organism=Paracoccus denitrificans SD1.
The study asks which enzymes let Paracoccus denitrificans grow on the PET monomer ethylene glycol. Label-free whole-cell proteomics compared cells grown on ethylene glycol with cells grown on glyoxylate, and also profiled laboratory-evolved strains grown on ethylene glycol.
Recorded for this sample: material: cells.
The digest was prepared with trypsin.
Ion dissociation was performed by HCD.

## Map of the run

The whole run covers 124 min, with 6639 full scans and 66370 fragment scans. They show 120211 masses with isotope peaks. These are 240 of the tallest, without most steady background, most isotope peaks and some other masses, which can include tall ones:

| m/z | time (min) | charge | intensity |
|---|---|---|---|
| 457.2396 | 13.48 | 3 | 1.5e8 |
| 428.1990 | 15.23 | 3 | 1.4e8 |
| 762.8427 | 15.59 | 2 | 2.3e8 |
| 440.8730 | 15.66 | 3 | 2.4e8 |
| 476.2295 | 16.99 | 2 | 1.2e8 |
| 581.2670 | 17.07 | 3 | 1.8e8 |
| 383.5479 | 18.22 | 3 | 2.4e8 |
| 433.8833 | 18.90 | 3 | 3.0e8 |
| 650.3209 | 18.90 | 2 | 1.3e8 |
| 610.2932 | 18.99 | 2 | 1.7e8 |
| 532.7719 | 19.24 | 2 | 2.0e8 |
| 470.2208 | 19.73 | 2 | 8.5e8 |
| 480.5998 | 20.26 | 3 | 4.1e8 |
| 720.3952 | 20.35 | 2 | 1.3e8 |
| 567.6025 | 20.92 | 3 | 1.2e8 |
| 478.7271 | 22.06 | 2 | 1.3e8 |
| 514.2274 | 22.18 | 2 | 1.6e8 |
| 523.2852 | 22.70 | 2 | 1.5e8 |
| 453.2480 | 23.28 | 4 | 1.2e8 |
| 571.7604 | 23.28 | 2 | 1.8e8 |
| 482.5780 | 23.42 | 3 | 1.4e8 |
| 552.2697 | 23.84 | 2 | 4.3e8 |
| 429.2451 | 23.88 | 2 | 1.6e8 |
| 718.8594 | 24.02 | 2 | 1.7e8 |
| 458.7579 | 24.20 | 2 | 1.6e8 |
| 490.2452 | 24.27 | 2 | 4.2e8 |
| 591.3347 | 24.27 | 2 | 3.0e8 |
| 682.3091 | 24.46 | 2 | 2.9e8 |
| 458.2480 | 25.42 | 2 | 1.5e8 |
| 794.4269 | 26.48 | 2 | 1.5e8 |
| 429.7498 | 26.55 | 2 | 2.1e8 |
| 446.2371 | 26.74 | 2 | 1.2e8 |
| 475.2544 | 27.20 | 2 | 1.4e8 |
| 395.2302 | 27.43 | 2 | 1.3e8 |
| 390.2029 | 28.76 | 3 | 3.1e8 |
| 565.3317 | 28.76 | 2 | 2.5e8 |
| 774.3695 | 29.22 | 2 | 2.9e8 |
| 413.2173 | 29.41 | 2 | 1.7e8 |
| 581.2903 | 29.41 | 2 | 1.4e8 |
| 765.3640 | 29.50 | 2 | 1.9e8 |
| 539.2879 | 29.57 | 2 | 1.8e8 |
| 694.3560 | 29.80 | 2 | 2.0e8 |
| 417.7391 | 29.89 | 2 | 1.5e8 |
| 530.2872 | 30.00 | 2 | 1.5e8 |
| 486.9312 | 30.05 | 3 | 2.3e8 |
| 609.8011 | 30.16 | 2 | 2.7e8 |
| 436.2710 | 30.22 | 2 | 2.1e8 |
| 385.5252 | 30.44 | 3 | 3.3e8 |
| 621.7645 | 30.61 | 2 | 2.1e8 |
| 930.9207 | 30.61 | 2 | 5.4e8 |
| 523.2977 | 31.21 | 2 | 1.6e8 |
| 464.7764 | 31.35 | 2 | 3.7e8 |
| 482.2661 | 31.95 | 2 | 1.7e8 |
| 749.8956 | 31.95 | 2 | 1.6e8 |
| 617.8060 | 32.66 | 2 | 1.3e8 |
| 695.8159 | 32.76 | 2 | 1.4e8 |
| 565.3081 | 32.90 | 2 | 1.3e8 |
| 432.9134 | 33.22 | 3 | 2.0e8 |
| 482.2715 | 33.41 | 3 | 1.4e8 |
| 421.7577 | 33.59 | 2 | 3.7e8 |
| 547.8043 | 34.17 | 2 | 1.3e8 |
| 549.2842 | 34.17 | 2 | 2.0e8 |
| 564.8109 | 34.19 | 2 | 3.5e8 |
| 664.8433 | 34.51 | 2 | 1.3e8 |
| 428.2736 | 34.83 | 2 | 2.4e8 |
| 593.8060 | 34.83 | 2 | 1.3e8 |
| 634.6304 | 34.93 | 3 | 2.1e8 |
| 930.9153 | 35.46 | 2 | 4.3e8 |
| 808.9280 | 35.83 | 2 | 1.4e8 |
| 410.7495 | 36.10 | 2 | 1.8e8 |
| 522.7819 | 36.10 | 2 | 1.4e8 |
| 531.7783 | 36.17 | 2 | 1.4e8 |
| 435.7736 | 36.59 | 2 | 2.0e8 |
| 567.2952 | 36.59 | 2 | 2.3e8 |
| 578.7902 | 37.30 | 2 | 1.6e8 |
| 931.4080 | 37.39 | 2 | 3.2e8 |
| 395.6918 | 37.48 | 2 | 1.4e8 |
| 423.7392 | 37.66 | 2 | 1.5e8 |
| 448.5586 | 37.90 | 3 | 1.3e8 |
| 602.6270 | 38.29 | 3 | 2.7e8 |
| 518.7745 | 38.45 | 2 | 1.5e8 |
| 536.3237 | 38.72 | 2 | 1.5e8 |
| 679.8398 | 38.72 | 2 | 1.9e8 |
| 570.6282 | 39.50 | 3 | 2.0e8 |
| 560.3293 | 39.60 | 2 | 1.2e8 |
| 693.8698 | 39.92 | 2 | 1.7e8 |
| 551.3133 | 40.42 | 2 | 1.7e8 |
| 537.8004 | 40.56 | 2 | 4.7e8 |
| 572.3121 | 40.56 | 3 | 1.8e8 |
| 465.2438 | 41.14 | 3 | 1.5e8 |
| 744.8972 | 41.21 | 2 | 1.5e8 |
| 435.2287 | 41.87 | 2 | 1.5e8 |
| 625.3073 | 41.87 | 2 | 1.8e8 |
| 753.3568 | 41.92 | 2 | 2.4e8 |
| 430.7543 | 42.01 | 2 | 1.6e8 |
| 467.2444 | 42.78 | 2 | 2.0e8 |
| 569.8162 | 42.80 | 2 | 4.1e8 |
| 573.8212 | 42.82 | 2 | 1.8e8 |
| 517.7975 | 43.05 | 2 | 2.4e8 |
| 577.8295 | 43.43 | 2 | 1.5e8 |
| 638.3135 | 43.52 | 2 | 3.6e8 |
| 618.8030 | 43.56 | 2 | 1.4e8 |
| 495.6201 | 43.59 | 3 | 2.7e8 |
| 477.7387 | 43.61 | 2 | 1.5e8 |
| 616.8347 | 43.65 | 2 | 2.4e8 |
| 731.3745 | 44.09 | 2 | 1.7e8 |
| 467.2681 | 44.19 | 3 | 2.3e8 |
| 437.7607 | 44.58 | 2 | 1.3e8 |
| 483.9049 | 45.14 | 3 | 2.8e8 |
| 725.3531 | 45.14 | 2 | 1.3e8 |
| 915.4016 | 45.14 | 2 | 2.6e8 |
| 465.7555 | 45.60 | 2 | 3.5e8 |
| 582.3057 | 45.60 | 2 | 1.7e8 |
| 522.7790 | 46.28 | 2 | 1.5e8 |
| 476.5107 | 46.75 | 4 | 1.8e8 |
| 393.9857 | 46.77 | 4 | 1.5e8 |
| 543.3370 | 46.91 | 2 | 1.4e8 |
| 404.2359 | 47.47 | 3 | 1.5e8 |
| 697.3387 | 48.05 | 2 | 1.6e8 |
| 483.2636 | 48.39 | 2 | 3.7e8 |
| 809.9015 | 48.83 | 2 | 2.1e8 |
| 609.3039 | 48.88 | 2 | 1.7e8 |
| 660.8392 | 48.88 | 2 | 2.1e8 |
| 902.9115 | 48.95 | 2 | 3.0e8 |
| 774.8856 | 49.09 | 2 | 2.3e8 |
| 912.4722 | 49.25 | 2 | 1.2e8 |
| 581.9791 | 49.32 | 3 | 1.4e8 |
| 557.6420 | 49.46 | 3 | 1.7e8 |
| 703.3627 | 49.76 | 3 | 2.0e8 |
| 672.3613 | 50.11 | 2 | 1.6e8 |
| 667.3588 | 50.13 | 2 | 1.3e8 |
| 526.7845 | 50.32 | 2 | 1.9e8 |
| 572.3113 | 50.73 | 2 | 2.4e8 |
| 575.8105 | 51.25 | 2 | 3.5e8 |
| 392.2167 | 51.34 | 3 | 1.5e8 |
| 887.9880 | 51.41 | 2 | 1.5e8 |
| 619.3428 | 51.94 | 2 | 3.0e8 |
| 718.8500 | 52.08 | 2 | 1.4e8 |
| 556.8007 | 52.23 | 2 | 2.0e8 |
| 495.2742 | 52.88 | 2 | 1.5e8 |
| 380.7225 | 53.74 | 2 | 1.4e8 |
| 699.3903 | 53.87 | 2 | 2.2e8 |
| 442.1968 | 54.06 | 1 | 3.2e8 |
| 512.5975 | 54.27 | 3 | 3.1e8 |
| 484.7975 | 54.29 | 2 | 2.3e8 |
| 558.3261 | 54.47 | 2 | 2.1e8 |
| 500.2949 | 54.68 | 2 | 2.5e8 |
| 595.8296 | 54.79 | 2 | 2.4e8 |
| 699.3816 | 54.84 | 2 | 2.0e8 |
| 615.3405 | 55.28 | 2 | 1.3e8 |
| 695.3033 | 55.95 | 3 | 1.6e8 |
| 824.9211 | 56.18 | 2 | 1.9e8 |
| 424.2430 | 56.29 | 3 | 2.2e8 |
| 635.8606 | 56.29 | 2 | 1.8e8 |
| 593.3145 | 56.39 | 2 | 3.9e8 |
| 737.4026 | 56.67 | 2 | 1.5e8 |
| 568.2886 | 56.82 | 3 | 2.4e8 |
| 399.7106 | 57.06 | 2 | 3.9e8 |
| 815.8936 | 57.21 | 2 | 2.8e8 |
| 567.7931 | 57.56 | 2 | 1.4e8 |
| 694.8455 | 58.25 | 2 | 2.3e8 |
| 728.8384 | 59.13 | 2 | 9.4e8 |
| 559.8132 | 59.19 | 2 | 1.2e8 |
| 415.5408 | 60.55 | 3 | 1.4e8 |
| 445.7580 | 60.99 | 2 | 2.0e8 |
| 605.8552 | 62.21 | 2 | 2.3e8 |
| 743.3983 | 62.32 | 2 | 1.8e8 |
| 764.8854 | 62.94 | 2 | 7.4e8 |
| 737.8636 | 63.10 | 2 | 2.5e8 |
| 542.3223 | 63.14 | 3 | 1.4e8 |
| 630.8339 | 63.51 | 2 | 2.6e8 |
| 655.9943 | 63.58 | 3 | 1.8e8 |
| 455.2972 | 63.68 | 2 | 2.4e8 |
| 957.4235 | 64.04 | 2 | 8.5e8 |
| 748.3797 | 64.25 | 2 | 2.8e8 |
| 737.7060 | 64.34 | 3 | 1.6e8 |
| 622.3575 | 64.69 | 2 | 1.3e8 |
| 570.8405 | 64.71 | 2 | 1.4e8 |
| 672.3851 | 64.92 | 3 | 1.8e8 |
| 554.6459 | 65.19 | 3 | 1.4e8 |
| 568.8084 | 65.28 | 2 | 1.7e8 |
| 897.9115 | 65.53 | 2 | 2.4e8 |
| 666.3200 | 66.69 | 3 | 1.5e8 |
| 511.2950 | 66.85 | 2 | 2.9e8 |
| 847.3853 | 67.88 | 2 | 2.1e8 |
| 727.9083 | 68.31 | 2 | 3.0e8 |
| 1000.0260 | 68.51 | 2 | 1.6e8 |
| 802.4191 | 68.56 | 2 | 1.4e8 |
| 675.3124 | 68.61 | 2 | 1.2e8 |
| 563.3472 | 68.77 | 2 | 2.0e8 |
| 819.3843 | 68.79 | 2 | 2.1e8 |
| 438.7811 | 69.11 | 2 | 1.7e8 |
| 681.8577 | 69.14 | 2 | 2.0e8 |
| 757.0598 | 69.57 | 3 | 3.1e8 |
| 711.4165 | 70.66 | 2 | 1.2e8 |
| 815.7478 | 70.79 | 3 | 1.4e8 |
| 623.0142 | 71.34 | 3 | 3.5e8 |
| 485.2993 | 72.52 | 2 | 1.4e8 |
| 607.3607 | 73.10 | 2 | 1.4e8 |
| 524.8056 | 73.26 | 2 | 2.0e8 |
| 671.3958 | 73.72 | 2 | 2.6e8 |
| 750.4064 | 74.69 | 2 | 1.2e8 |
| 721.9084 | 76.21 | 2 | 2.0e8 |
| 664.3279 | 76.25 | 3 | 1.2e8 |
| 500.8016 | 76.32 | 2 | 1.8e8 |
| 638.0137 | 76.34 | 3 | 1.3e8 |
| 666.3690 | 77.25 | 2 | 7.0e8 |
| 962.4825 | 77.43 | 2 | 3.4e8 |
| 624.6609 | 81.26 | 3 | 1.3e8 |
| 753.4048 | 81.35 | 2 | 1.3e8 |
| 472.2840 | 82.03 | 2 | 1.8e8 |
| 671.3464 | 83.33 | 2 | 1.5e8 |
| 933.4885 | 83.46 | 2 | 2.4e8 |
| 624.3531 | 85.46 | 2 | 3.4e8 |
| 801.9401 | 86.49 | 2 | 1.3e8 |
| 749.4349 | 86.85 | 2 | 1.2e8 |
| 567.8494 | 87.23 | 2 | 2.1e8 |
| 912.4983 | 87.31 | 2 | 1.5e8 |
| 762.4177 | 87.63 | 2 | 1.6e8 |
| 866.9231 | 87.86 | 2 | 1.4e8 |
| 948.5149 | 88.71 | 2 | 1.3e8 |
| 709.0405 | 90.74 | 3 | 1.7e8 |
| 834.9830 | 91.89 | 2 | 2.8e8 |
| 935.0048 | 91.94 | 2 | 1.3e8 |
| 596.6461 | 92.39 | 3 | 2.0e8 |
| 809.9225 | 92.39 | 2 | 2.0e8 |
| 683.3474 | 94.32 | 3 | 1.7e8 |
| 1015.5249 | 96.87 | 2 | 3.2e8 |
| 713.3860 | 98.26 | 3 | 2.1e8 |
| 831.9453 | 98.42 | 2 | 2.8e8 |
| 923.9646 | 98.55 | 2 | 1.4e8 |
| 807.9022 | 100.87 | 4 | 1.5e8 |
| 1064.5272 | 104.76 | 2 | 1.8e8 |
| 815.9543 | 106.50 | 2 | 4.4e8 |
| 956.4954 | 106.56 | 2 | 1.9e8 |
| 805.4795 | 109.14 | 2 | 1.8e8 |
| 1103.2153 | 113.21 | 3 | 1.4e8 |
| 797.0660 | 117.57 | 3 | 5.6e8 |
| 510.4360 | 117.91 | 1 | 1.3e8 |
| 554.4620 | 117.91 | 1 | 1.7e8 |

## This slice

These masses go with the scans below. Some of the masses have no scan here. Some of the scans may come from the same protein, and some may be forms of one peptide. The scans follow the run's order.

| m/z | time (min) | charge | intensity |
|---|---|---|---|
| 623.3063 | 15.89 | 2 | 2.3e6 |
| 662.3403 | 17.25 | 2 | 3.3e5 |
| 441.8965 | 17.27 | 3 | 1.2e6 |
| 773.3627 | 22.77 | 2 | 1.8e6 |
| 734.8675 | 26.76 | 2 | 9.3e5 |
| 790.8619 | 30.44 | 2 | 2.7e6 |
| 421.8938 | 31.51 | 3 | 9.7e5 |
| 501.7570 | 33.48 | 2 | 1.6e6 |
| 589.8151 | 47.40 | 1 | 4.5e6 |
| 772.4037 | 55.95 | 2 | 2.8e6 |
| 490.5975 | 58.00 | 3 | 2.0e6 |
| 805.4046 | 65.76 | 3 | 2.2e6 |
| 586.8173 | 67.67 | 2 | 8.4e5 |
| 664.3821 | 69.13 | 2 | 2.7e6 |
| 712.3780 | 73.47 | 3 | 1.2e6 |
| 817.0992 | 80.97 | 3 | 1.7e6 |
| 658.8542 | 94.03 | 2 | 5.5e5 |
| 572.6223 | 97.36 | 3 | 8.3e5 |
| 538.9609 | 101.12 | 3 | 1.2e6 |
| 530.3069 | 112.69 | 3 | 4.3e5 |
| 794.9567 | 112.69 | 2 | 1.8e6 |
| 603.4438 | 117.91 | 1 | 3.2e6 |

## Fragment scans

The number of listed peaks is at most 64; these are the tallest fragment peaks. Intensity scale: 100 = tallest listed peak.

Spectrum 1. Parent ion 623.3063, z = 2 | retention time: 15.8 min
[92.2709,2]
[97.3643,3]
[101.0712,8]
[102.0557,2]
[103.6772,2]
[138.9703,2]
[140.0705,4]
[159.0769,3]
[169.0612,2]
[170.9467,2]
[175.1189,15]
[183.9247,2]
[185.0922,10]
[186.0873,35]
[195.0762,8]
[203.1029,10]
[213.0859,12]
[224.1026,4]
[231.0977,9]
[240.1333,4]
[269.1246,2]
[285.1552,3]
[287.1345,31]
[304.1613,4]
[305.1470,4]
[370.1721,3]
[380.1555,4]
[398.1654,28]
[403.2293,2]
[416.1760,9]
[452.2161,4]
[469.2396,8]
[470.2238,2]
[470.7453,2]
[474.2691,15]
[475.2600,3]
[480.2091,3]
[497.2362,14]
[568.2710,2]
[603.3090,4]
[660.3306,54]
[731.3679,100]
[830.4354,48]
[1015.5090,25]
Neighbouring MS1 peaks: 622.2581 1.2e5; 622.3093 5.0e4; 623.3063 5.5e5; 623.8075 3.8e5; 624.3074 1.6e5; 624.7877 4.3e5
What each peak is: y1 +R 175.1189 | y2 +E 304.1613 | y3 +V 403.2293 | y4 +A 474.2691 | y5 +E 603.3090 | y6 +G 660.3306 | y7 +A 731.3679 | y8 +V 830.4354 | y10 +GQ 1015.5090 | b2 +ET 231.0977 | b4 +GQ 416.1760 | y2-NH3 287.1345 | y9-H2O++ 470.7453 | b2-H2O 213.0859 | b4-H2O 398.1654 | b5-H2O 497.2362 | b6-H2O 568.2710 | a1 102.0557 | a2 203.1029 | TG internal 159.0769 | GQ internal 186.0873 | GQV internal 285.1552 | Q immonium 101.0712
Shortlist: {"ETGQVAGEAVER": 0.99}
Source protein: Binding-protein-dependent transport systems inner membrane component (Pden_1805, A1B308)

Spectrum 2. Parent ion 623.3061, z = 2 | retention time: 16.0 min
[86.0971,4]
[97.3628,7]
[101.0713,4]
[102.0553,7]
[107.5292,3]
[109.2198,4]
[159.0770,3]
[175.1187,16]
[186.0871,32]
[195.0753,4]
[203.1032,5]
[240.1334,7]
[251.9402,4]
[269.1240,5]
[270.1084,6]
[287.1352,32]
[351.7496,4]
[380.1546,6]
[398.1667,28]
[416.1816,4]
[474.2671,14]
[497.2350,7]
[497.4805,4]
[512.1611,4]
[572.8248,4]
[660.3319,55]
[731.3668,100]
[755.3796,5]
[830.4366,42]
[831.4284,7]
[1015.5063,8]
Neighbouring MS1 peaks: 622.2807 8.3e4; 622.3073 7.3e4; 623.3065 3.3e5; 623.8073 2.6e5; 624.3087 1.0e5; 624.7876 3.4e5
The same precursor as scan 1 and at about the same time. The peaks in common include scan 1's b4, y1, y4, y6, y7 and y8.
What each peak is: y1 +R 175.1187 | y4 +AVE 474.2671 | y6 +GE 660.3319 | y7 +A 731.3668 | y8 +V 830.4366 | b4 416.1816 | y2-NH3 287.1352 | b3-H2O 270.1084 | b4-H2O 398.1667 | b5-H2O 497.2350 | a1 102.0553 | a2 203.1032 | TG internal 159.0770 | GQ internal 186.0871 | Q immonium 101.0713
Shortlist: {"ETGQVAGEAVER": 0.99}
Source protein: Binding-protein-dependent transport systems inner membrane component (Pden_1805, A1B308)

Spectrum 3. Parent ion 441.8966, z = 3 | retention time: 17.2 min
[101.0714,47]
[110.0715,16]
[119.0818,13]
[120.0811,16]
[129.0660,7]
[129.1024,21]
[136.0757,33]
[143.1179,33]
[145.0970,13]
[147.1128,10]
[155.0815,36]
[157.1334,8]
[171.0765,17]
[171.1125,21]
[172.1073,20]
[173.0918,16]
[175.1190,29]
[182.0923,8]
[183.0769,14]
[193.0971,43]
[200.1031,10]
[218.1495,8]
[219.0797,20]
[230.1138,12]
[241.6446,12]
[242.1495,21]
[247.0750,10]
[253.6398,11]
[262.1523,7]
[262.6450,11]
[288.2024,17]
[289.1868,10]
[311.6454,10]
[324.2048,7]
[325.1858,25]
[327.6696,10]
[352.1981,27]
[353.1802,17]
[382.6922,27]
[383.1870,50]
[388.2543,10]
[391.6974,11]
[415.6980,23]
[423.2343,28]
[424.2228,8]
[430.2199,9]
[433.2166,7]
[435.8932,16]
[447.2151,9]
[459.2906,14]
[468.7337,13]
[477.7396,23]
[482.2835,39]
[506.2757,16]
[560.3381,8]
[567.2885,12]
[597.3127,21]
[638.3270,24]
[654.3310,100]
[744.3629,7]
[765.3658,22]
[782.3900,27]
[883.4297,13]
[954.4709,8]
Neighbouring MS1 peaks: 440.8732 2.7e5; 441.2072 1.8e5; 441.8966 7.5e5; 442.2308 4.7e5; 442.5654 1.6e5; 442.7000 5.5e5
What each peak is: y1 +R 175.1190 | y2 +L 288.2024 | y4 +GH 482.2835 | y4++ 241.6446 | y5 +D 597.3127 | y6 +G 654.3310 | y6++ 327.6696 | y7 +Q 782.3900 | y7++ 391.6974 | y8 +T 883.4297 | y9 +A 954.4709 | y9++ 477.7396 | b2 +QA 200.1031 | y7-NH3 765.3658 | y7-H2O++ 382.6922 | y7-NH3++ 383.1870 | y8-H2O++ 433.2166 | y9-H2O++ 468.7337 | b2-H2O 182.0923 | b2-NH3 183.0769 | b4-H2O 352.1981 | b4-NH3 353.1802 | b5-H2O 423.2343 | b5-NH3 424.2228 | a1 101.0714 | a2 172.1073 | precursor-H2O+++ 435.8932 | AG internal 129.0660 | GL-CO internal 143.1179 | AT-CO internal 145.0970 | AT-H2O internal 155.0815 | GL internal 171.1125 | AT internal 173.0918 | TQ internal 230.1138 | AGL internal 242.1495 | H immonium 110.0715
Shortlist: {"QAGLATQGDGHLR": 0.99}
Source protein: Probable DNA 3'-5' helicase RecG (Pden_4082, A1B9F4)

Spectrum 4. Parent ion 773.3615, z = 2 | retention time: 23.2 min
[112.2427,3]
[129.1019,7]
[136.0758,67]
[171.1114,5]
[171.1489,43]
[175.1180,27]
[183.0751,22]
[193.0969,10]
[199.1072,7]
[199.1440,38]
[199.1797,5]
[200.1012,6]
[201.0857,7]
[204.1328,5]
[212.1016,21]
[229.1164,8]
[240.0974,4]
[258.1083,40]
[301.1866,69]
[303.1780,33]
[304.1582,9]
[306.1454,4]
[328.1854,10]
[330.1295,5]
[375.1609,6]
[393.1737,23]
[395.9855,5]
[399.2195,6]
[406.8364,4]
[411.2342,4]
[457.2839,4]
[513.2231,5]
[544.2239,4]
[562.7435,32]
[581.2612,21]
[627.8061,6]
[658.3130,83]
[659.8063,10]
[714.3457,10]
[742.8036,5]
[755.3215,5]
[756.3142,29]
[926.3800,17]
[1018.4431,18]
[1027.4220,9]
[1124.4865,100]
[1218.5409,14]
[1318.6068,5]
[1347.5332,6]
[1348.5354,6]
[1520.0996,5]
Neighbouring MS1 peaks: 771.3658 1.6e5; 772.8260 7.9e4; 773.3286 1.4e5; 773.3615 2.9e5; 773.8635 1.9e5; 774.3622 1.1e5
What each peak is: none
Shortlist: no peptide assigned

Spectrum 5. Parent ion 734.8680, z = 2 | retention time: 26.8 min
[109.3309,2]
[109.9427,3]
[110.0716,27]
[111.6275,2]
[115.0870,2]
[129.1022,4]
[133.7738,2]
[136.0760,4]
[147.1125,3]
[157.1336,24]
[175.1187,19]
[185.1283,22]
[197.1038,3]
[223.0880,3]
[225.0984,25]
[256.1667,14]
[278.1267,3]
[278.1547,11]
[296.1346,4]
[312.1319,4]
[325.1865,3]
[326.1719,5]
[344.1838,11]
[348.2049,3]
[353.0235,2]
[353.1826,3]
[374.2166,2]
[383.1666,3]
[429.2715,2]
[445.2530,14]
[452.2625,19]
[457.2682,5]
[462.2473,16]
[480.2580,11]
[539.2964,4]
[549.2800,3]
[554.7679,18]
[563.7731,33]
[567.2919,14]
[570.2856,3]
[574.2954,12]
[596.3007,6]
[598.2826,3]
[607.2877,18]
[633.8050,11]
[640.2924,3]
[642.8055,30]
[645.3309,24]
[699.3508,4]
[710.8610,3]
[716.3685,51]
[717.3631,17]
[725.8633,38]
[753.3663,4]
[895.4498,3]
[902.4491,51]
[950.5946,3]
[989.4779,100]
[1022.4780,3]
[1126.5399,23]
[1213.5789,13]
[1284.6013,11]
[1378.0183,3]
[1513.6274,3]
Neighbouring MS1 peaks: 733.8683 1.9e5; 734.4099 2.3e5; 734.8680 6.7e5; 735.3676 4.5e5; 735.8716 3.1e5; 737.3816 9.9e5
What each peak is: y1 +R 175.1187 | y3 +QA 374.2166 | y4 +A 445.2530 | y5 +E 574.2954 | y6 +A 645.3309 | y7 +A 716.3685 | y8 +W 902.4491 | y9 +S 989.4779 | y10 +H 1126.5399 | y10++ 563.7731 | y11 +S 1213.5789 | y11++ 607.2877 | y12 +A 1284.6013 | y12++ 642.8055 | y13++ +I 699.3508 | b2 +AI 185.1283 | b3 +A 256.1667 | b5 +SH 480.2580 | b6 +S 567.2919 | b7 +W 753.3663 | b9 +AA 895.4498 | y10-H2O++ 554.7679 | y11-H2O++ 598.2826 | y12-H2O++ 633.8050 | b4-H2O 325.1865 | b5-H2O 462.2473 | b6-H2O 549.2800 | a2 157.1336 | a5 452.2625 | a6 539.2964 | precursor-H2O++ 725.8633 | SH-CO internal 197.1038 | SH internal 225.0984 | ASH-H2O internal 278.1267 | ASH internal 296.1346 | SHS internal 312.1319 | ASHS internal 383.1666 | H immonium 110.0716
Shortlist: {"AIASHSWAAEAQAR": 0.99}
Source protein: Glycosyl transferase, group 1 (Pden_2192, A1B440)

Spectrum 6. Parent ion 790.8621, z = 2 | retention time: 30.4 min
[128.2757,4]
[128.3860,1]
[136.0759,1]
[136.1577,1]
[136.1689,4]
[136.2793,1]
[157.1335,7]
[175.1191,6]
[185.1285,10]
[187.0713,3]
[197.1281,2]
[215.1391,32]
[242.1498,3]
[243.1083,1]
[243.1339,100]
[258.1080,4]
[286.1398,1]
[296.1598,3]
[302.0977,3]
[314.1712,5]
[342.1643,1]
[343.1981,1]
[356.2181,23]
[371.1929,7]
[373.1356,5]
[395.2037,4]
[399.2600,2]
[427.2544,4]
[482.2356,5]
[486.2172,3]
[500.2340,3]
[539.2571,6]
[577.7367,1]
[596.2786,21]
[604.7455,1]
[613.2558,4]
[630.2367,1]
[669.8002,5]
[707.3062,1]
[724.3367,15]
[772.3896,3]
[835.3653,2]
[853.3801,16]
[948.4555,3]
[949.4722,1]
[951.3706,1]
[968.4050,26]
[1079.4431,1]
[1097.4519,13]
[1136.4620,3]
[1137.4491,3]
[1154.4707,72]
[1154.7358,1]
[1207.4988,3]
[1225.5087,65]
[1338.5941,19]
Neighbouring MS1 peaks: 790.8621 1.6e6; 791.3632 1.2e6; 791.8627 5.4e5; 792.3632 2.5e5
What each peak is: y1 +R 175.1191 | y3 +GY 395.2037 | y4 +S 482.2356 | y5 +G 539.2571 | y6 +G 596.2786 | y7 +Q 724.3367 | y8 +E 853.3801 | y9 +D 968.4050 | y10 +E 1097.4519 | y11 +G 1154.4707 | y11++ 577.7367 | y12 +A 1225.5087 | y12++ 613.2558 | y13 +I 1338.5941 | y13++ 669.8002 | b2 +LE 243.1339 | b3 +I 356.2181 | b4 +A 427.2544 | y7-NH3 707.3062 | y8-H2O 835.3653 | y10-H2O 1079.4431 | y11-H2O 1136.4620 | y11-NH3 1137.4491 | y12-H2O 1207.4988 | y12-NH3++ 604.7455 | a2 215.1391 | a4 399.2600 | IA-CO internal 157.1335 | IA internal 185.1285 | GE internal 187.0713 | IAG internal 242.1498 | QGG internal 243.1083 | EQ internal 258.1080 | EIA-H2O internal 296.1598 | GED internal 302.0977 | EIA internal 314.1712 | EIAG internal 371.1929 | DEQ internal 373.1356 | Y immonium 136.0759
Shortlist: {"LEIAGEDEQGGSGYR": 0.99}
Source protein: Glycosyl transferase, group 1 (Pden_2192, A1B440)

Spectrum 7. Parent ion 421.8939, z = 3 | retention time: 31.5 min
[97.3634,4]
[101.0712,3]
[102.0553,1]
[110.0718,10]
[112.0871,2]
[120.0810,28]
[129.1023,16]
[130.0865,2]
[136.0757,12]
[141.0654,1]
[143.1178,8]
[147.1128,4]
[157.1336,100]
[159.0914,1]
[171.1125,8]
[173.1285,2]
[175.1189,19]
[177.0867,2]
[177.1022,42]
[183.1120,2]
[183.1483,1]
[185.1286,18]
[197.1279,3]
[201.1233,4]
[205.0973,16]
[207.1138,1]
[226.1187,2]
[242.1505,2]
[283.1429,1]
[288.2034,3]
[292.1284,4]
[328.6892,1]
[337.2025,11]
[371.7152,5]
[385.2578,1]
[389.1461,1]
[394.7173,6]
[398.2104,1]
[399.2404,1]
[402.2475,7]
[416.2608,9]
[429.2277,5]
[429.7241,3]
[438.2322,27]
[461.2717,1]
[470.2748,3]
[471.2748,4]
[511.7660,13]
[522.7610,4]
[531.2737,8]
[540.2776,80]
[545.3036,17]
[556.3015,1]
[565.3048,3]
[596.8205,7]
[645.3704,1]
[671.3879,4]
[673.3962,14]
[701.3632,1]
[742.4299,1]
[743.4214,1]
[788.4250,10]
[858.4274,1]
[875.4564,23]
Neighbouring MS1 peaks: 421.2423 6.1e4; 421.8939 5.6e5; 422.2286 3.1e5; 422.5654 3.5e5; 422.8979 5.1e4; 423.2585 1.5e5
What each peak is: y1 +R 175.1189 | y2 +I 288.2034 | y6 673.3962 | y6++ 337.2025 | y9++ +ADY 511.7660 | y11++ +VA 596.8205 | b2 +AV 171.1125 | b3 +A 242.1505 | y6-NH3++ 328.6892 | a2 143.1178 | Q immonium 101.0712 | R-NH3 immonium 112.0871 | Y immonium 136.0757
Shortlist: {"AVAADYVTQGIR": 0.50}
Source protein: SDR family oxidoreductase (DI616_08475, A0A533I9F7), if the peptide is right

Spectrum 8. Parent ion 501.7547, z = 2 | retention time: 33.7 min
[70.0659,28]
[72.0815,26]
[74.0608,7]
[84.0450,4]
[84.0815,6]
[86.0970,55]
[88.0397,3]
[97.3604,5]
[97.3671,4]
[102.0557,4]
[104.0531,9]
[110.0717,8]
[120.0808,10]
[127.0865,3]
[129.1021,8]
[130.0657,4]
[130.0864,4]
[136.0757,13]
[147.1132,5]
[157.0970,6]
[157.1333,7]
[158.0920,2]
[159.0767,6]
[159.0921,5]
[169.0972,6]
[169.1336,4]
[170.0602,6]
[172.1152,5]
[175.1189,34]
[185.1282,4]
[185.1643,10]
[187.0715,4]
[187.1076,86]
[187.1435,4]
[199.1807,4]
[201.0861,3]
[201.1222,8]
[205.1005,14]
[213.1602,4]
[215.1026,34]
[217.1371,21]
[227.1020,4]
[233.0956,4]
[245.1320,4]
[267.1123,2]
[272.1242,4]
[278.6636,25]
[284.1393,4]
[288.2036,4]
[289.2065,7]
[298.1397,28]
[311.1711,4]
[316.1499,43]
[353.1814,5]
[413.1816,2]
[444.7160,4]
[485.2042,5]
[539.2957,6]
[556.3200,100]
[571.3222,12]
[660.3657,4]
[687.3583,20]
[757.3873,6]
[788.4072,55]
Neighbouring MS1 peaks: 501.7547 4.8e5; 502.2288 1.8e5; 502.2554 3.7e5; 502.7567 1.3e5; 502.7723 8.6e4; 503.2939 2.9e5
What each peak is: none
Shortlist: unknown

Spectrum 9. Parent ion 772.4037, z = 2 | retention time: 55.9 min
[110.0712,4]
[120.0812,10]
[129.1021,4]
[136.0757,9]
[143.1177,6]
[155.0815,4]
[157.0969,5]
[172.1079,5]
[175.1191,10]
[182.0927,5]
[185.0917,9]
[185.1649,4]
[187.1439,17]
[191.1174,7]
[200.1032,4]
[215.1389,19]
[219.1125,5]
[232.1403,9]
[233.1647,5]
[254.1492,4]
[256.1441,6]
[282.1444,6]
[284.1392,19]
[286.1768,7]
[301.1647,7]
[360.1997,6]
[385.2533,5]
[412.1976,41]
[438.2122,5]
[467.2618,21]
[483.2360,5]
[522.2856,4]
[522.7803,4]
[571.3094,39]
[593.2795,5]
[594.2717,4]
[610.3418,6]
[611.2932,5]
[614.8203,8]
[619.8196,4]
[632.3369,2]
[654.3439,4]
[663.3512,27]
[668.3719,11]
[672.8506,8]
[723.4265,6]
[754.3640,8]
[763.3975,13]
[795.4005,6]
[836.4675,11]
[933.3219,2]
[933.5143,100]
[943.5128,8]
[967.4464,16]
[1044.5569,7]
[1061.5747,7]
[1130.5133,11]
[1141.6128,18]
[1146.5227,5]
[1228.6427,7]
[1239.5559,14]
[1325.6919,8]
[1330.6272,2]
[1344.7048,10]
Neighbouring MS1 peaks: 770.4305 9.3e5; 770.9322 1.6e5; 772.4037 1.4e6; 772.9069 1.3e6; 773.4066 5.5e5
What each peak is: y1 +R 175.1191 | y3 +PL 385.2533 | y6 +PGE 668.3719 | y8 +PA 836.4675 | y9 +P 933.5143 | y9++ 467.2618 | y10 +Q 1061.5747 | y12 +PW 1344.7048 | y12++ 672.8506 | b2 +QA 200.1032 | b4 +PW 483.2360 | b5 +Q 611.2932 | y10-NH3 1044.5569 | y10-H2O++ 522.2856 | y10-NH3++ 522.7803 | b2-H2O 182.0927 | b5-H2O 593.2795 | b5-NH3 594.2717 | a2 172.1079 | precursor-H2O++ 763.3975 | PG internal 155.0815 | PW-CO internal 256.1441 | PW internal 284.1392 | PWQ internal 412.1976
Shortlist: {"QAPWQPPAPGEPLR": 0.99}
Source protein: Glycosyl transferase, group 1 (Pden_2192, A1B440)

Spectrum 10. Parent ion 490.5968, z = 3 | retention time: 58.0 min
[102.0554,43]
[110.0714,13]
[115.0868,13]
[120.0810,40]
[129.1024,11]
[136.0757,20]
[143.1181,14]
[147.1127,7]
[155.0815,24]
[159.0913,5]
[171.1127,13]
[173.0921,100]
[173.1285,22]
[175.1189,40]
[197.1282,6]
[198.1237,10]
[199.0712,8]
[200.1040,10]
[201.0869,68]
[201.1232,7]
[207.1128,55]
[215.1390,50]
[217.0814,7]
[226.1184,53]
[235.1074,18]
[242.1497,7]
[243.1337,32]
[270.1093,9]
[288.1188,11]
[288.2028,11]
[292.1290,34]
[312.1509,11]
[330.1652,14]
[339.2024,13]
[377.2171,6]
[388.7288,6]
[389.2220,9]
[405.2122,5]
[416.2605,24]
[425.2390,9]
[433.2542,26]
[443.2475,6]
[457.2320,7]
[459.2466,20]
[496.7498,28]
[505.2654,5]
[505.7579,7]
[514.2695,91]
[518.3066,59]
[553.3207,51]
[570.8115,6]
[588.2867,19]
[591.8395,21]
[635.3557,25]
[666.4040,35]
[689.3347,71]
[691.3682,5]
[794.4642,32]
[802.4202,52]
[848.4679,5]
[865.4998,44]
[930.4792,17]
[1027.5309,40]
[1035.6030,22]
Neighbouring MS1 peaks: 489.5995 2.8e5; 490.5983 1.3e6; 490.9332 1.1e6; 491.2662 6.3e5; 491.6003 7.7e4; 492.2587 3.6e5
What each peak is: y1 +R 175.1189 | y2 +L 288.2028 | y3 +Q 416.2605 | y4 +H 553.3207 | y5 +L 666.4040 | y6 +Q 794.4642 | y7 +A 865.4998 | y7++ 433.2542 | y9 +GL 1035.6030 | y9++ 518.3066 | y10++ +F 591.8395 | y11++ +S 635.3557 | b2 +AE 201.0869 | b3 +S 288.1188 | y6-NH3++ 389.2220 | y7-NH3 848.4679 | y12-NH3++ 691.3682 | b3-H2O 270.1093 | a2 173.0921 | GL-CO internal 143.1181 | GL internal 171.1127 | ES-H2O internal 199.0712 | AQ internal 200.1040 | SF-CO internal 207.1128 | ES internal 217.0814 | SF internal 235.1074 | QL internal 242.1497 | SFG internal 292.1290 | SFGL internal 405.2122 | E immonium 102.0554 | H immonium 110.0714 | F immonium 120.0810
Shortlist: {"AESFGLAQLHQLR": 0.90}
Source protein: Probable DNA 3'-5' helicase RecG (Pden_4082, A1B9F4)
Likely co-fragmented peptide: IESLPQITEFHR (3+, m/z 490.60): b2 243.1337 | b3 330.1652 | b4 443.2475 | y3 459.2466 | y4 588.2867 | y5 689.3347 | y6 802.4202 | y7 930.4792 | y8 1027.5309

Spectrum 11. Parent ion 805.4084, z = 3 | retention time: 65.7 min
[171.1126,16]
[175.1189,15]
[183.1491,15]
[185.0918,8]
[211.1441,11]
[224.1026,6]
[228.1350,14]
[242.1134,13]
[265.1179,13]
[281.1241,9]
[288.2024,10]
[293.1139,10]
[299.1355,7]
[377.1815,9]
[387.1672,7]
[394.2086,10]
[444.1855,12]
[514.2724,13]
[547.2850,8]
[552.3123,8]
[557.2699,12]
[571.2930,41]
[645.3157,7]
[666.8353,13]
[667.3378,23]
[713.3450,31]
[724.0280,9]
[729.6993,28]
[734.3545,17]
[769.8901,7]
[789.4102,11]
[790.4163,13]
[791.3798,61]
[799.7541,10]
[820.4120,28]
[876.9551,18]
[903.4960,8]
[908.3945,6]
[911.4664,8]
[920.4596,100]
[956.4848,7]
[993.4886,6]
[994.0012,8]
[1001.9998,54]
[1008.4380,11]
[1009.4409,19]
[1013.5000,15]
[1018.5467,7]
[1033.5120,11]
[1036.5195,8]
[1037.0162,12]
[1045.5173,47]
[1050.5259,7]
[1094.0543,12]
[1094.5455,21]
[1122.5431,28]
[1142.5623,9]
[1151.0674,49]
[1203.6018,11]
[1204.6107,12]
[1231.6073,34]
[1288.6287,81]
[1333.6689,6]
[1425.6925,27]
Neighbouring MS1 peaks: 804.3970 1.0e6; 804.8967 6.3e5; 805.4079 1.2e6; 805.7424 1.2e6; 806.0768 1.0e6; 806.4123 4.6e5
What each peak is: y1 +R 175.1189 | y4 +PNQ 514.2724 | y5 +G 571.2930 | y6 +Y 734.3545 | y7 +G 791.3798 | y9 +LE 1033.5120 | y11 +PT 1231.6073 | y12 +G 1288.6287 | y13 +H 1425.6925 | y13++ 713.3450 | y14++ +L 769.8901 | y15++ +T 820.4120 | y16++ +L 876.9551 | y18++ +YS 1001.9998 | y19++ +S 1045.5173 | y20++ +P 1094.0543 | y20+++ 729.6993 | y22++ +GG 1151.0674 | b2 +LG 171.1126 | b3 +G 228.1350 | y17-H2O++ 911.4664 | y18-NH3++ 993.4886 | y19-H2O++ 1036.5195 | y22-NH3++ 1142.5623 | b5-H2O 394.2086 | b6-H2O 557.2699 | PS internal 185.0918 | GPS-H2O internal 224.1026 | GPS internal 242.1134 | GGPS internal 299.1355 | y19-H2O++ M+1 1037.0162
Shortlist: {"LGGPSYSLTLHGPTLEGYGPNQR": 0.99}
Source protein: Glycosyl transferase, group 1 (Pden_2192, A1B440)

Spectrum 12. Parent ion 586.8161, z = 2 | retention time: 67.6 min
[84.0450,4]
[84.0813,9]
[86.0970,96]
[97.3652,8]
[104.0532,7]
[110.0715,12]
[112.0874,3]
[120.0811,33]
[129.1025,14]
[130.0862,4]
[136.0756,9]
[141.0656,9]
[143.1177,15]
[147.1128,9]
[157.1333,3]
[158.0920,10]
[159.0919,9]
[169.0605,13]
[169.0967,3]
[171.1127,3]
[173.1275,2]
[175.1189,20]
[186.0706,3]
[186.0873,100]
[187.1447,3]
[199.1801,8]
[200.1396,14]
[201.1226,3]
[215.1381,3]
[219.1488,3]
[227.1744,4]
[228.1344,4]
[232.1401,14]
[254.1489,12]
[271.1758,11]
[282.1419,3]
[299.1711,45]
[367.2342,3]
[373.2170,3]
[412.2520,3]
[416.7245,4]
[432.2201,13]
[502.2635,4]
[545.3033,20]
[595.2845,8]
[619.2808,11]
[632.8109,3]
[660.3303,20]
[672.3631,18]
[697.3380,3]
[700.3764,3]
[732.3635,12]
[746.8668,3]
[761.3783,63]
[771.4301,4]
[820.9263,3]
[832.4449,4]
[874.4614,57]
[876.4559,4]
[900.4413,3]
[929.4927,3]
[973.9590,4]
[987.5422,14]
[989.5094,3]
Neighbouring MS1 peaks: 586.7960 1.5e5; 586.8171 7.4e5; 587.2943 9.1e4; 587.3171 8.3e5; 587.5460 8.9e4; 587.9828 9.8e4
What each peak is: y1 +R 175.1189 | y2 +G 232.1401 | y4 +AE 432.2201 | y5 +L 545.3033 | y6 +D 660.3303 | y7 +T 761.3783 | y8 +L 874.4614 | y9 +I 987.5422 | b2 +AN 186.0873 | b3 +I 299.1711 | b4 +L 412.2520 | b2-NH3 169.0605 | b3-NH3 282.1419 | a2 158.0920 | a3 271.1758 | LT-CO internal 187.1447 | IL-CO internal 199.1801 | NI-CO internal 200.1396 | LT internal 215.1381 | IL internal 227.1744 | NI internal 228.1344 | E-H2O immonium 84.0450 | L/I immonium 86.0970 | R-NH3 immonium 112.0874
Shortlist: {"ANILTDLAEGR": 0.99}
Source protein: Probable DNA 3'-5' helicase RecG (Pden_4082, A1B9F4)

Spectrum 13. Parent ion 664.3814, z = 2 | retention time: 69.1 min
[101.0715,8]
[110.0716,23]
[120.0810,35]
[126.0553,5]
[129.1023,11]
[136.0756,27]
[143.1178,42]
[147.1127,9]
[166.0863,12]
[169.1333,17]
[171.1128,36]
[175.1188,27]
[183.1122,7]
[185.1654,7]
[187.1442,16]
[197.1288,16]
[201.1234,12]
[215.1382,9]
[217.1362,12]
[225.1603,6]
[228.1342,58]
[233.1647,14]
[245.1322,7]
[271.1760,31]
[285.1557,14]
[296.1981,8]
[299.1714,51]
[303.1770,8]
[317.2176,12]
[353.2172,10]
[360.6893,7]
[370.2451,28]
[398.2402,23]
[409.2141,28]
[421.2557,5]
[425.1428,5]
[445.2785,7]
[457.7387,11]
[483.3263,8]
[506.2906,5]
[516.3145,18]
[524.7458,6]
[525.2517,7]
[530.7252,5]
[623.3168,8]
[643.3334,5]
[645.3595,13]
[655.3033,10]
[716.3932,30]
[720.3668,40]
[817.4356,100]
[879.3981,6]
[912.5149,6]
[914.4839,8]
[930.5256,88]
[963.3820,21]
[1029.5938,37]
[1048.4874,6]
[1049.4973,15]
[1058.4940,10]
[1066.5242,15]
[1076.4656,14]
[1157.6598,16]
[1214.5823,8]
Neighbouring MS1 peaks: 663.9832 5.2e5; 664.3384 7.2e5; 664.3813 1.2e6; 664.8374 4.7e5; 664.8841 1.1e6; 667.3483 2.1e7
What each peak is: y1 +K 147.1127 | y3 +GL 317.2176 | y4 +Q 445.2785 | y5 +A 516.3145 | y6 +E 645.3595 | y7 +A 716.3932 | y8 +T 817.4356 | y9 +L 930.5256 | y10 +V 1029.5938 | y12 +GA 1157.6598 | b2 +GL 171.1128 | b3 +G 228.1342 | b4 +A 299.1714 | b5 +V 398.2402 | y1-H2O 129.1023 | y9-H2O 912.5149 | y10-H2O++ 506.2906 | a2 143.1178 | a4 271.1760 | a5 370.2451 | LT-CO internal 187.1442 | LT-H2O internal 197.1288 | LT internal 215.1382 | Q immonium 101.0715
Shortlist: {"GLGAVLTAEAQGLK": 0.99}
Source protein: Glycosyl transferase, group 1 (Pden_2192, A1B440)

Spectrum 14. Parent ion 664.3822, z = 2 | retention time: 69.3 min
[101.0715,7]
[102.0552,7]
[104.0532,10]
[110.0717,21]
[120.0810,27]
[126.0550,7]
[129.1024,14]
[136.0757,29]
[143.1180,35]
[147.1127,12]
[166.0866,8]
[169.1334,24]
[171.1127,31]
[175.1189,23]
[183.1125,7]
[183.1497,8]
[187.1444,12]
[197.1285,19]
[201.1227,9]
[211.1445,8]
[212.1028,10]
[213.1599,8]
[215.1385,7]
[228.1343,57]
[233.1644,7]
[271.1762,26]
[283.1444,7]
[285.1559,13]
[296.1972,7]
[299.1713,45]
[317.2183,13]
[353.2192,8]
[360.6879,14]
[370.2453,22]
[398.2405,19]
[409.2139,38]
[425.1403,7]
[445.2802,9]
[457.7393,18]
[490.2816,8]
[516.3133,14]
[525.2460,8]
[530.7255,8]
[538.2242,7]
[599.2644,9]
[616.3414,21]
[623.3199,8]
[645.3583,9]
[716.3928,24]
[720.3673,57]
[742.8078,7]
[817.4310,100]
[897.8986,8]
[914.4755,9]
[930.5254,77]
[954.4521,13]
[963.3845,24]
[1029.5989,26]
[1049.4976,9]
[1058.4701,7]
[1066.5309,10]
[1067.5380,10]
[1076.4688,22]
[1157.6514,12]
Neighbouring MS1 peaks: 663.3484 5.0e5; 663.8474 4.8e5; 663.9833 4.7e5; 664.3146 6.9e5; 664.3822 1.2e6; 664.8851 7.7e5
Same precursor as scan 13 and at about the same time. The peaks in common include that scan's y3, y4, y5, y6, y7, y9, y10 and y12.
What each peak is: y1 +K 147.1127 | y3 +GL 317.2183 | y4 +Q 445.2802 | y5 +A 516.3133 | y6 +E 645.3583 | y7 +A 716.3928 | y9 +LT 930.5254 | y10 +V 1029.5989 | y12 +GA 1157.6514 | b2 +GL 171.1127 | b3 +G 228.1343 | b4 +A 299.1713 | b5 +V 398.2405 | y1-H2O 129.1024 | a2 143.1180 | a4 271.1762 | a5 370.2453 | LT-CO internal 187.1444 | LT-H2O internal 197.1285 | VL internal 213.1599 | LT internal 215.1385 | Q immonium 101.0715 | E immonium 102.0552
Shortlist: {"GLGAVLTAEAQGLK": 0.99}
Source protein: Glycosyl transferase, group 1 (Pden_2192, A1B440)
Likely co-fragmented peptide: YFDLHGDDLPPPGLYDR (3+, m/z 663.98): y1 175.1189 | y6 720.3673 | y8 914.4755 | b8 963.3845 | b9 1076.4688

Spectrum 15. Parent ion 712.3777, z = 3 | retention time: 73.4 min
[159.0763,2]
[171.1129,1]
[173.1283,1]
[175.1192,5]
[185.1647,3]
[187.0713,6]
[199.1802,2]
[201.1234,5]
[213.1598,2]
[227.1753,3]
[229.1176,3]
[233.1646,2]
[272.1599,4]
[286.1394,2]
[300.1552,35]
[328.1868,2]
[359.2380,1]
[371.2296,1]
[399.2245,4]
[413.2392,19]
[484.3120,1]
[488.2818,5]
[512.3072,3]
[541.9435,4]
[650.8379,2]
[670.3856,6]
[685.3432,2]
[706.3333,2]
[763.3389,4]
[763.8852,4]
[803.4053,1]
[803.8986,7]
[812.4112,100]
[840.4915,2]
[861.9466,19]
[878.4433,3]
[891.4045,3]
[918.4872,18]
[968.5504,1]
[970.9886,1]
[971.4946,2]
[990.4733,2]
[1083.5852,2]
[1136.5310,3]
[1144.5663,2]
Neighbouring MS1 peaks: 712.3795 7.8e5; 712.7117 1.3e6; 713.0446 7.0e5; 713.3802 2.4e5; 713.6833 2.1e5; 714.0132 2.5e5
What each peak is: y1 +R 175.1192 | y3 +IA 359.2380 | y4 +E 488.2818 | y10 1144.5663 | y11++ +R 650.8379 | y13++ +PE 763.8852 | y14++ +P 812.4112 | y15++ +V 861.9466 | b2 +DA 187.0713 | b3 +I 300.1552 | b4 +L 413.2392 | b5 +V 512.3072 | y14-H2O++ 803.4053 | y14-NH3++ 803.8986 | a2 159.0763 | a3 272.1599 | a5 484.3120 | LV-CO internal 185.1647 | IL-CO internal 199.1802 | LV internal 213.1598 | IL internal 227.1753
Shortlist: {"DAILVPPERPEIMADEIAR": 0.99}
Source protein: Glycosyl transferase, group 1 (Pden_2192, A1B440)
Likely co-fragmented peptide: DLLDQGIPGEVIR (2+, m/z 712.89): b2 229.1176 | y6 670.3856 | y8 840.4915 | y9 968.5504 | y10 1083.5852

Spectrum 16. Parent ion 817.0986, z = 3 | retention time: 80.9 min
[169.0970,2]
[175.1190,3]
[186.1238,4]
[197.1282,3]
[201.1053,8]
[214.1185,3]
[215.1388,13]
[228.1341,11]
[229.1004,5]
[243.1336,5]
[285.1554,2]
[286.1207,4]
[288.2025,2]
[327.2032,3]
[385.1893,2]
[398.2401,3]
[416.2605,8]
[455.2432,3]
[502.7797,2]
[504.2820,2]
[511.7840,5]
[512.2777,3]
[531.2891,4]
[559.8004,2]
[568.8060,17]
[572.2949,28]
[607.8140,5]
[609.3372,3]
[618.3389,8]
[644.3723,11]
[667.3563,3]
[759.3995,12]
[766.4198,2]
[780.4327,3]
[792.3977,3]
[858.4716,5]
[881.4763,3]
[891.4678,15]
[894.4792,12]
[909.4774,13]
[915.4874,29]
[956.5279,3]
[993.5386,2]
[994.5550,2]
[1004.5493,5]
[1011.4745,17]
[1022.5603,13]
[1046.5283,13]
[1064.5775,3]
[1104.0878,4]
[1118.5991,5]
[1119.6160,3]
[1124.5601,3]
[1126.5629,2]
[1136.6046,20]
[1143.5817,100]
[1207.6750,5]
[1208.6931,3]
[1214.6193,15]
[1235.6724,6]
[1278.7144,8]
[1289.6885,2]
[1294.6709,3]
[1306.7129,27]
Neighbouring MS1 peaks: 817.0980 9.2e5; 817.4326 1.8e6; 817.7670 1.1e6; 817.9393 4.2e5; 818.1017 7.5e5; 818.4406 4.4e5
What each peak is: y1 +R 175.1190 | y2 +I 288.2025 | y3 +Q 416.2605 | y4 +D 531.2891 | y5 +L 644.3723 | y6 +D 759.3995 | y7 +V 858.4716 | y8 +G 915.4874 | y9 +M 1046.5283 | y10 +P 1143.5817 | y10++ 572.2949 | y11 +A 1214.6193 | y11++ 607.8140 | y21++ 1104.0878 | b2 +EI 243.1336 | b9 909.4774 | b9++ 455.2432 | b10 +I 1022.5603 | b10++ 511.7840 | b11 +N 1136.6046 | b11++ 568.8060 | b12 +V 1235.6724 | b12++ 618.3389 | b13 +A 1306.7129 | y10-NH3 1126.5629 | b8-H2O 792.3977 | b9-H2O 891.4678 | b10-H2O 1004.5493 | b10-H2O++ 502.7797 | b11-H2O 1118.5991 | b11-H2O++ 559.8004 | b12-H2O++ 609.3372 | b13-NH3 1289.6885 | a2 215.1388 | a12 1207.6750 | a13 1278.7144 | PA internal 169.0970 | NV-CO internal 186.1238 | PM-CO internal 201.1053 | NV internal 214.1185 | IN internal 228.1341 | PM internal 229.1004 | NVA internal 285.1554 | PMG internal 286.1207 | VIN internal 327.2032 | PMGV internal 385.1893 | AVIN internal 398.2401
Shortlist: {"EIGADRPAVINVAPMGVDLDQIR": 0.99}
Source protein: Glycosyl transferase, group 1 (Pden_2192, A1B440)

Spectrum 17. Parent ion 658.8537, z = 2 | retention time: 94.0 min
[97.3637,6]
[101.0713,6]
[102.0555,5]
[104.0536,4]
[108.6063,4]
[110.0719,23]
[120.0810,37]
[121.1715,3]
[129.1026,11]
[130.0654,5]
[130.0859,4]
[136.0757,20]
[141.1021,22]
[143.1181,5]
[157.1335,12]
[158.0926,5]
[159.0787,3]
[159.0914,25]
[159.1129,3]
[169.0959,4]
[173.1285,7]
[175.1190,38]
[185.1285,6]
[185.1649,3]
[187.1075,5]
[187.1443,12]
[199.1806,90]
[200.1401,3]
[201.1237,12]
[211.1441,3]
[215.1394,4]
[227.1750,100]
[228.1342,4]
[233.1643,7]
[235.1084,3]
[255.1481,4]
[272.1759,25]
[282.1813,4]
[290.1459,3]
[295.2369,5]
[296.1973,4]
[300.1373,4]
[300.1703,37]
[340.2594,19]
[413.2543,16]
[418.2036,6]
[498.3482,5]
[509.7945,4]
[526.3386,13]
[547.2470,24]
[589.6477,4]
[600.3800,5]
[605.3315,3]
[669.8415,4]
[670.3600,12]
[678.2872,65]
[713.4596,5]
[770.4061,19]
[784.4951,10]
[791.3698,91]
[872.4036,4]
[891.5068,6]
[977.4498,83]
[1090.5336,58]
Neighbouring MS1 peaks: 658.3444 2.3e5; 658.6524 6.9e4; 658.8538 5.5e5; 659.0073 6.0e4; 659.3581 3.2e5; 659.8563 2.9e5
What each peak is: y1 +R 175.1190 | y2 +D 290.1459 | y3 +Q 418.2036 | y4 +E 547.2470 | y5 +M 678.2872 | y6 +L 791.3698 | y7 +W 977.4498 | y8 +L 1090.5336 | b2 +LL 227.1750 | b3 +L 340.2594 | b4 +W 526.3386 | y1-NH3 158.0926 | a2 199.1806 | LW-CO internal 272.1759 | LW internal 300.1703 | LLW internal 413.2543 | Q immonium 101.0713 | E immonium 102.0555 | M immonium 104.0536 | W immonium 159.0914
Shortlist: {"LLLWLMEQDR": 0.99}
Source protein: Probable DNA 3'-5' helicase RecG (Pden_4082, A1B9F4)

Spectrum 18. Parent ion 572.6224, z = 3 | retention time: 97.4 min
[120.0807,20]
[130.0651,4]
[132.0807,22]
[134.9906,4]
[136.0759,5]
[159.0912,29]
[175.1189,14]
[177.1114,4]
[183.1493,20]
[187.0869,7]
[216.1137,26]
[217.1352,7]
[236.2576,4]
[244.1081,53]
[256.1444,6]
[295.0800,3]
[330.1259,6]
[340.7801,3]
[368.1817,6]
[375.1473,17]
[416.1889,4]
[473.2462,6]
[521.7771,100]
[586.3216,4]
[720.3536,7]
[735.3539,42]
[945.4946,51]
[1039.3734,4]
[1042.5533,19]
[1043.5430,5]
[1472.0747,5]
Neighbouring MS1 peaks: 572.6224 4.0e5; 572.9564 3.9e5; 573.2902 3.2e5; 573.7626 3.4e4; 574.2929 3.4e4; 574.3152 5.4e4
What each peak is: y1 +R 175.1189 | y5 735.3539 | y5++ 368.1817 | y7 +PI 945.4946 | y7++ 473.2462 | y8 +P 1042.5533 | y8++ 521.7771 | b2 +GW 244.1081 | b3 +M 375.1473 | a2 216.1137 | Y immonium 136.0759 | W immonium 159.0912
Shortlist: {"GWMLWPPIPYHYR": 0.99}
Source protein: Binding-protein-dependent transport systems inner membrane component (Pden_1805, A1B308)

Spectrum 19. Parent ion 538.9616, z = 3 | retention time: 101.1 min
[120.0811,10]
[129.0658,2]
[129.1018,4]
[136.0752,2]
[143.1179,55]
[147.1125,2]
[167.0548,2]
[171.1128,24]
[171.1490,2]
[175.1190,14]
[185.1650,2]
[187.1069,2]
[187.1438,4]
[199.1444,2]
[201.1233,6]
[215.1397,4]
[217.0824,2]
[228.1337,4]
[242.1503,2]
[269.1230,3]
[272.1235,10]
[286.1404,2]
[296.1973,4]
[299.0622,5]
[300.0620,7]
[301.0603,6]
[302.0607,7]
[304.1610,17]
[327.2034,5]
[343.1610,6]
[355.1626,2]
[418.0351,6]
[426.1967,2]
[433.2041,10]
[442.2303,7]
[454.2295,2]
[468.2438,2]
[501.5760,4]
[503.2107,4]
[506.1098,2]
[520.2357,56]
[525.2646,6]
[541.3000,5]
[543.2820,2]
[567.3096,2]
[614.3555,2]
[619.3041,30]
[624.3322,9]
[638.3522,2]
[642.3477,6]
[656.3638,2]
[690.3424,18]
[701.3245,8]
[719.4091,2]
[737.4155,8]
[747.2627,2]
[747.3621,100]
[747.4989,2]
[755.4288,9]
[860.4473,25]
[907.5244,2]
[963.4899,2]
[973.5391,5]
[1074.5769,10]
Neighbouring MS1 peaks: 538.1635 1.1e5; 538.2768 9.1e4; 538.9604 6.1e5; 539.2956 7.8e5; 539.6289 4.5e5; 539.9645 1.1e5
What each peak is: y1 +R 175.1190 | y2 +E 304.1610 | y3 +E 433.2041 | y4 +S 520.2357 | y5 +V 619.3041 | y6 +A 690.3424 | y7 +G 747.3621 | y8 +L 860.4473 | y9 +L 973.5391 | y10 +T 1074.5769 | b2 +GL 171.1128 | b3 +G 228.1337 | b4 +D 343.1610 | b5 +V 442.2303 | b6 +V 541.3000 | b7 +T 642.3477 | b8 +L 755.4288 | y4-NH3 503.2107 | b7-H2O 624.3322 | b8-H2O 737.4155 | b10-H2O 907.5244 | a2 143.1179 | GA internal 129.0658 | VV-CO internal 171.1490 | VS internal 187.1069 | TL-CO internal 187.1438 | VV internal 199.1444 | VT internal 201.1233 | TL internal 215.1397 | SE internal 217.0824 | LGA internal 242.1503 | GDV internal 272.1235 | LGD internal 286.1404
Shortlist: {"GLGDVVTLLGAVSEER": 0.99}
Source protein: Glycosyl transferase, group 1 (Pden_2192, A1B440)

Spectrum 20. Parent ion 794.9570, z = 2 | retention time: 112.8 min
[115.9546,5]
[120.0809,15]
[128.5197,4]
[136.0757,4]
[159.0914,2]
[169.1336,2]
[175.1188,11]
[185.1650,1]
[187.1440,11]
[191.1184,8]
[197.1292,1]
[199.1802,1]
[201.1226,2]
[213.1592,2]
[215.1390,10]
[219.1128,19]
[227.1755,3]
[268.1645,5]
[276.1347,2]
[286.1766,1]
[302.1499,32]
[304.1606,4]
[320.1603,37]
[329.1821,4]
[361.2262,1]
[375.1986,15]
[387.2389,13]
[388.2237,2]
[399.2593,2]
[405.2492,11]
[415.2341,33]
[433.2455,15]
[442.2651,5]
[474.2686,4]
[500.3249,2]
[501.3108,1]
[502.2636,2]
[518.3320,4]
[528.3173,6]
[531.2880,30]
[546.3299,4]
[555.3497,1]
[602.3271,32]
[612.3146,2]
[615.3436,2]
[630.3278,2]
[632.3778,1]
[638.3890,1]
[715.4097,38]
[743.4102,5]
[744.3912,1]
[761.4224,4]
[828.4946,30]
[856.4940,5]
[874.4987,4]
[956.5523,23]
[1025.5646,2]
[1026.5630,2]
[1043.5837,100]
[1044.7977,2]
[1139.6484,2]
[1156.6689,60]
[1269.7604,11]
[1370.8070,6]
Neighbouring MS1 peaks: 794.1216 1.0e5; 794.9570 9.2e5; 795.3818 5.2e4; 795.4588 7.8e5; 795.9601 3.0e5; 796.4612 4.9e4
What each peak is: y1 +R 175.1188 | y2 +E 304.1606 | y3 +A 375.1986 | y4 +V 474.2686 | y5 +G 531.2880 | y6 +A 602.3271 | y7 +L 715.4097 | y8 +L 828.4946 | y9 +Q 956.5523 | y10 +S 1043.5837 | y11 +I 1156.6689 | y12 +I 1269.7604 | y13 +T 1370.8070 | b2 +FA 219.1128 | b3 +T 320.1603 | b4 +I 433.2455 | b5 +I 546.3299 | b7 +SQ 761.4224 | b8 +L 874.4987 | y10-H2O 1025.5646 | y10-NH3 1026.5630 | y11-NH3 1139.6484 | b3-H2O 302.1499 | b4-H2O 415.2341 | b5-H2O 528.3173 | b7-H2O 743.4102 | b7-NH3 744.3912 | b8-H2O 856.4940 | a2 191.1184 | a4 405.2492 | a5 518.3320 | TI-CO internal 187.1440 | TI-H2O internal 197.1292 | II-CO internal 199.1802 | IS internal 201.1226 | TI internal 215.1390 | II internal 227.1755 | ATI-H2O internal 268.1645 | ATI internal 286.1766 | ISQ internal 329.1821 | ATII internal 399.2593 | IISQ internal 442.2651 | F immonium 120.0809
Shortlist: {"FATIISQLLAGVAER": 0.99}
Source protein: Glycosyl transferase, group 1 (Pden_2192, A1B440)

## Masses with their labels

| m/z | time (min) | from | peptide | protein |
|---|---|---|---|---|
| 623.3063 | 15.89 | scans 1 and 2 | ETGQVAGEAVER | Binding-protein-dependent transport systems inner membrane component (A1B308) |
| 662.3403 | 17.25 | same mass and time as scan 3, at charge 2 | QAGLATQGDGHLR | Probable DNA 3'-5' helicase RecG (A1B9F4) |
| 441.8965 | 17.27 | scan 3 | QAGLATQGDGHLR | Probable DNA 3'-5' helicase RecG (A1B9F4) |
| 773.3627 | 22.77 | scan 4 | unknown | - |
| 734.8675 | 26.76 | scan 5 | AIASHSWAAEAQAR | Glycosyl transferase, group 1 (A1B440) |
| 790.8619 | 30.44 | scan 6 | LEIAGEDEQGGSGYR | Glycosyl transferase, group 1 (A1B440) |
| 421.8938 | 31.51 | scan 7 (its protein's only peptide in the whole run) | AVAADYVTQGIR (uncertain) | SDR family oxidoreductase (A0A533I9F7), if the peptide is right (rests on one peptide) |
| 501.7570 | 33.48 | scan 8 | unknown | - |
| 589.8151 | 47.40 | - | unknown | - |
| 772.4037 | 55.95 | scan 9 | QAPWQPPAPGEPLR | Glycosyl transferase, group 1 (A1B440) |
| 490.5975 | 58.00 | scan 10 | AESFGLAQLHQLR | Probable DNA 3'-5' helicase RecG (A1B9F4) |
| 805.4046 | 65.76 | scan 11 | LGGPSYSLTLHGPTLEGYGPNQR | Glycosyl transferase, group 1 (A1B440) |
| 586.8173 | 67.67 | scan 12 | ANILTDLAEGR | Probable DNA 3'-5' helicase RecG (A1B9F4) |
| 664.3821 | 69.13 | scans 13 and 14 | GLGAVLTAEAQGLK | Glycosyl transferase, group 1 (A1B440) |
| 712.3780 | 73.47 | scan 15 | DAILVPPERPEIMADEIAR | Glycosyl transferase, group 1 (A1B440) |
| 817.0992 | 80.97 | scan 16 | EIGADRPAVINVAPMGVDLDQIR | Glycosyl transferase, group 1 (A1B440) |
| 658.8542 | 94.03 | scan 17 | LLLWLMEQDR | Probable DNA 3'-5' helicase RecG (A1B9F4) |
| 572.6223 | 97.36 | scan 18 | GWMLWPPIPYHYR | Binding-protein-dependent transport systems inner membrane component (A1B308) |
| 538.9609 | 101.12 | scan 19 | GLGDVVTLLGAVSEER | Glycosyl transferase, group 1 (A1B440) |
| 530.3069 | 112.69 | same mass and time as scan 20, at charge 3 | FATIISQLLAGVAER | Glycosyl transferase, group 1 (A1B440) |
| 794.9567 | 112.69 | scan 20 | FATIISQLLAGVAER | Glycosyl transferase, group 1 (A1B440) |
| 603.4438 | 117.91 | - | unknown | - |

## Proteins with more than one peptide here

- Scans 1, 2 and 18: 2 peptides of Binding-protein-dependent transport systems inner membrane component (Pden_1805, A1B308). These scans cover residues 107-131 of its 368 residues.
- Scans 3, 10, 12 and 17: 4 peptides of Probable DNA 3'-5' helicase RecG (Pden_4082, A1B9F4). These scans cover residues 245-257, 360-370, 565-577 and 680-689 of its 697 residues.
- Scans 5, 6, 9, 11, 13, 14, 15, 16, 19 and 20: 9 peptides of Glycosyl transferase, group 1 (Pden_2192, A1B440). These scans cover residues 64-77, 106-119, 164-186, 194-231, 233-246, 278-292, 303-318 and 369-387 of its 437 residues.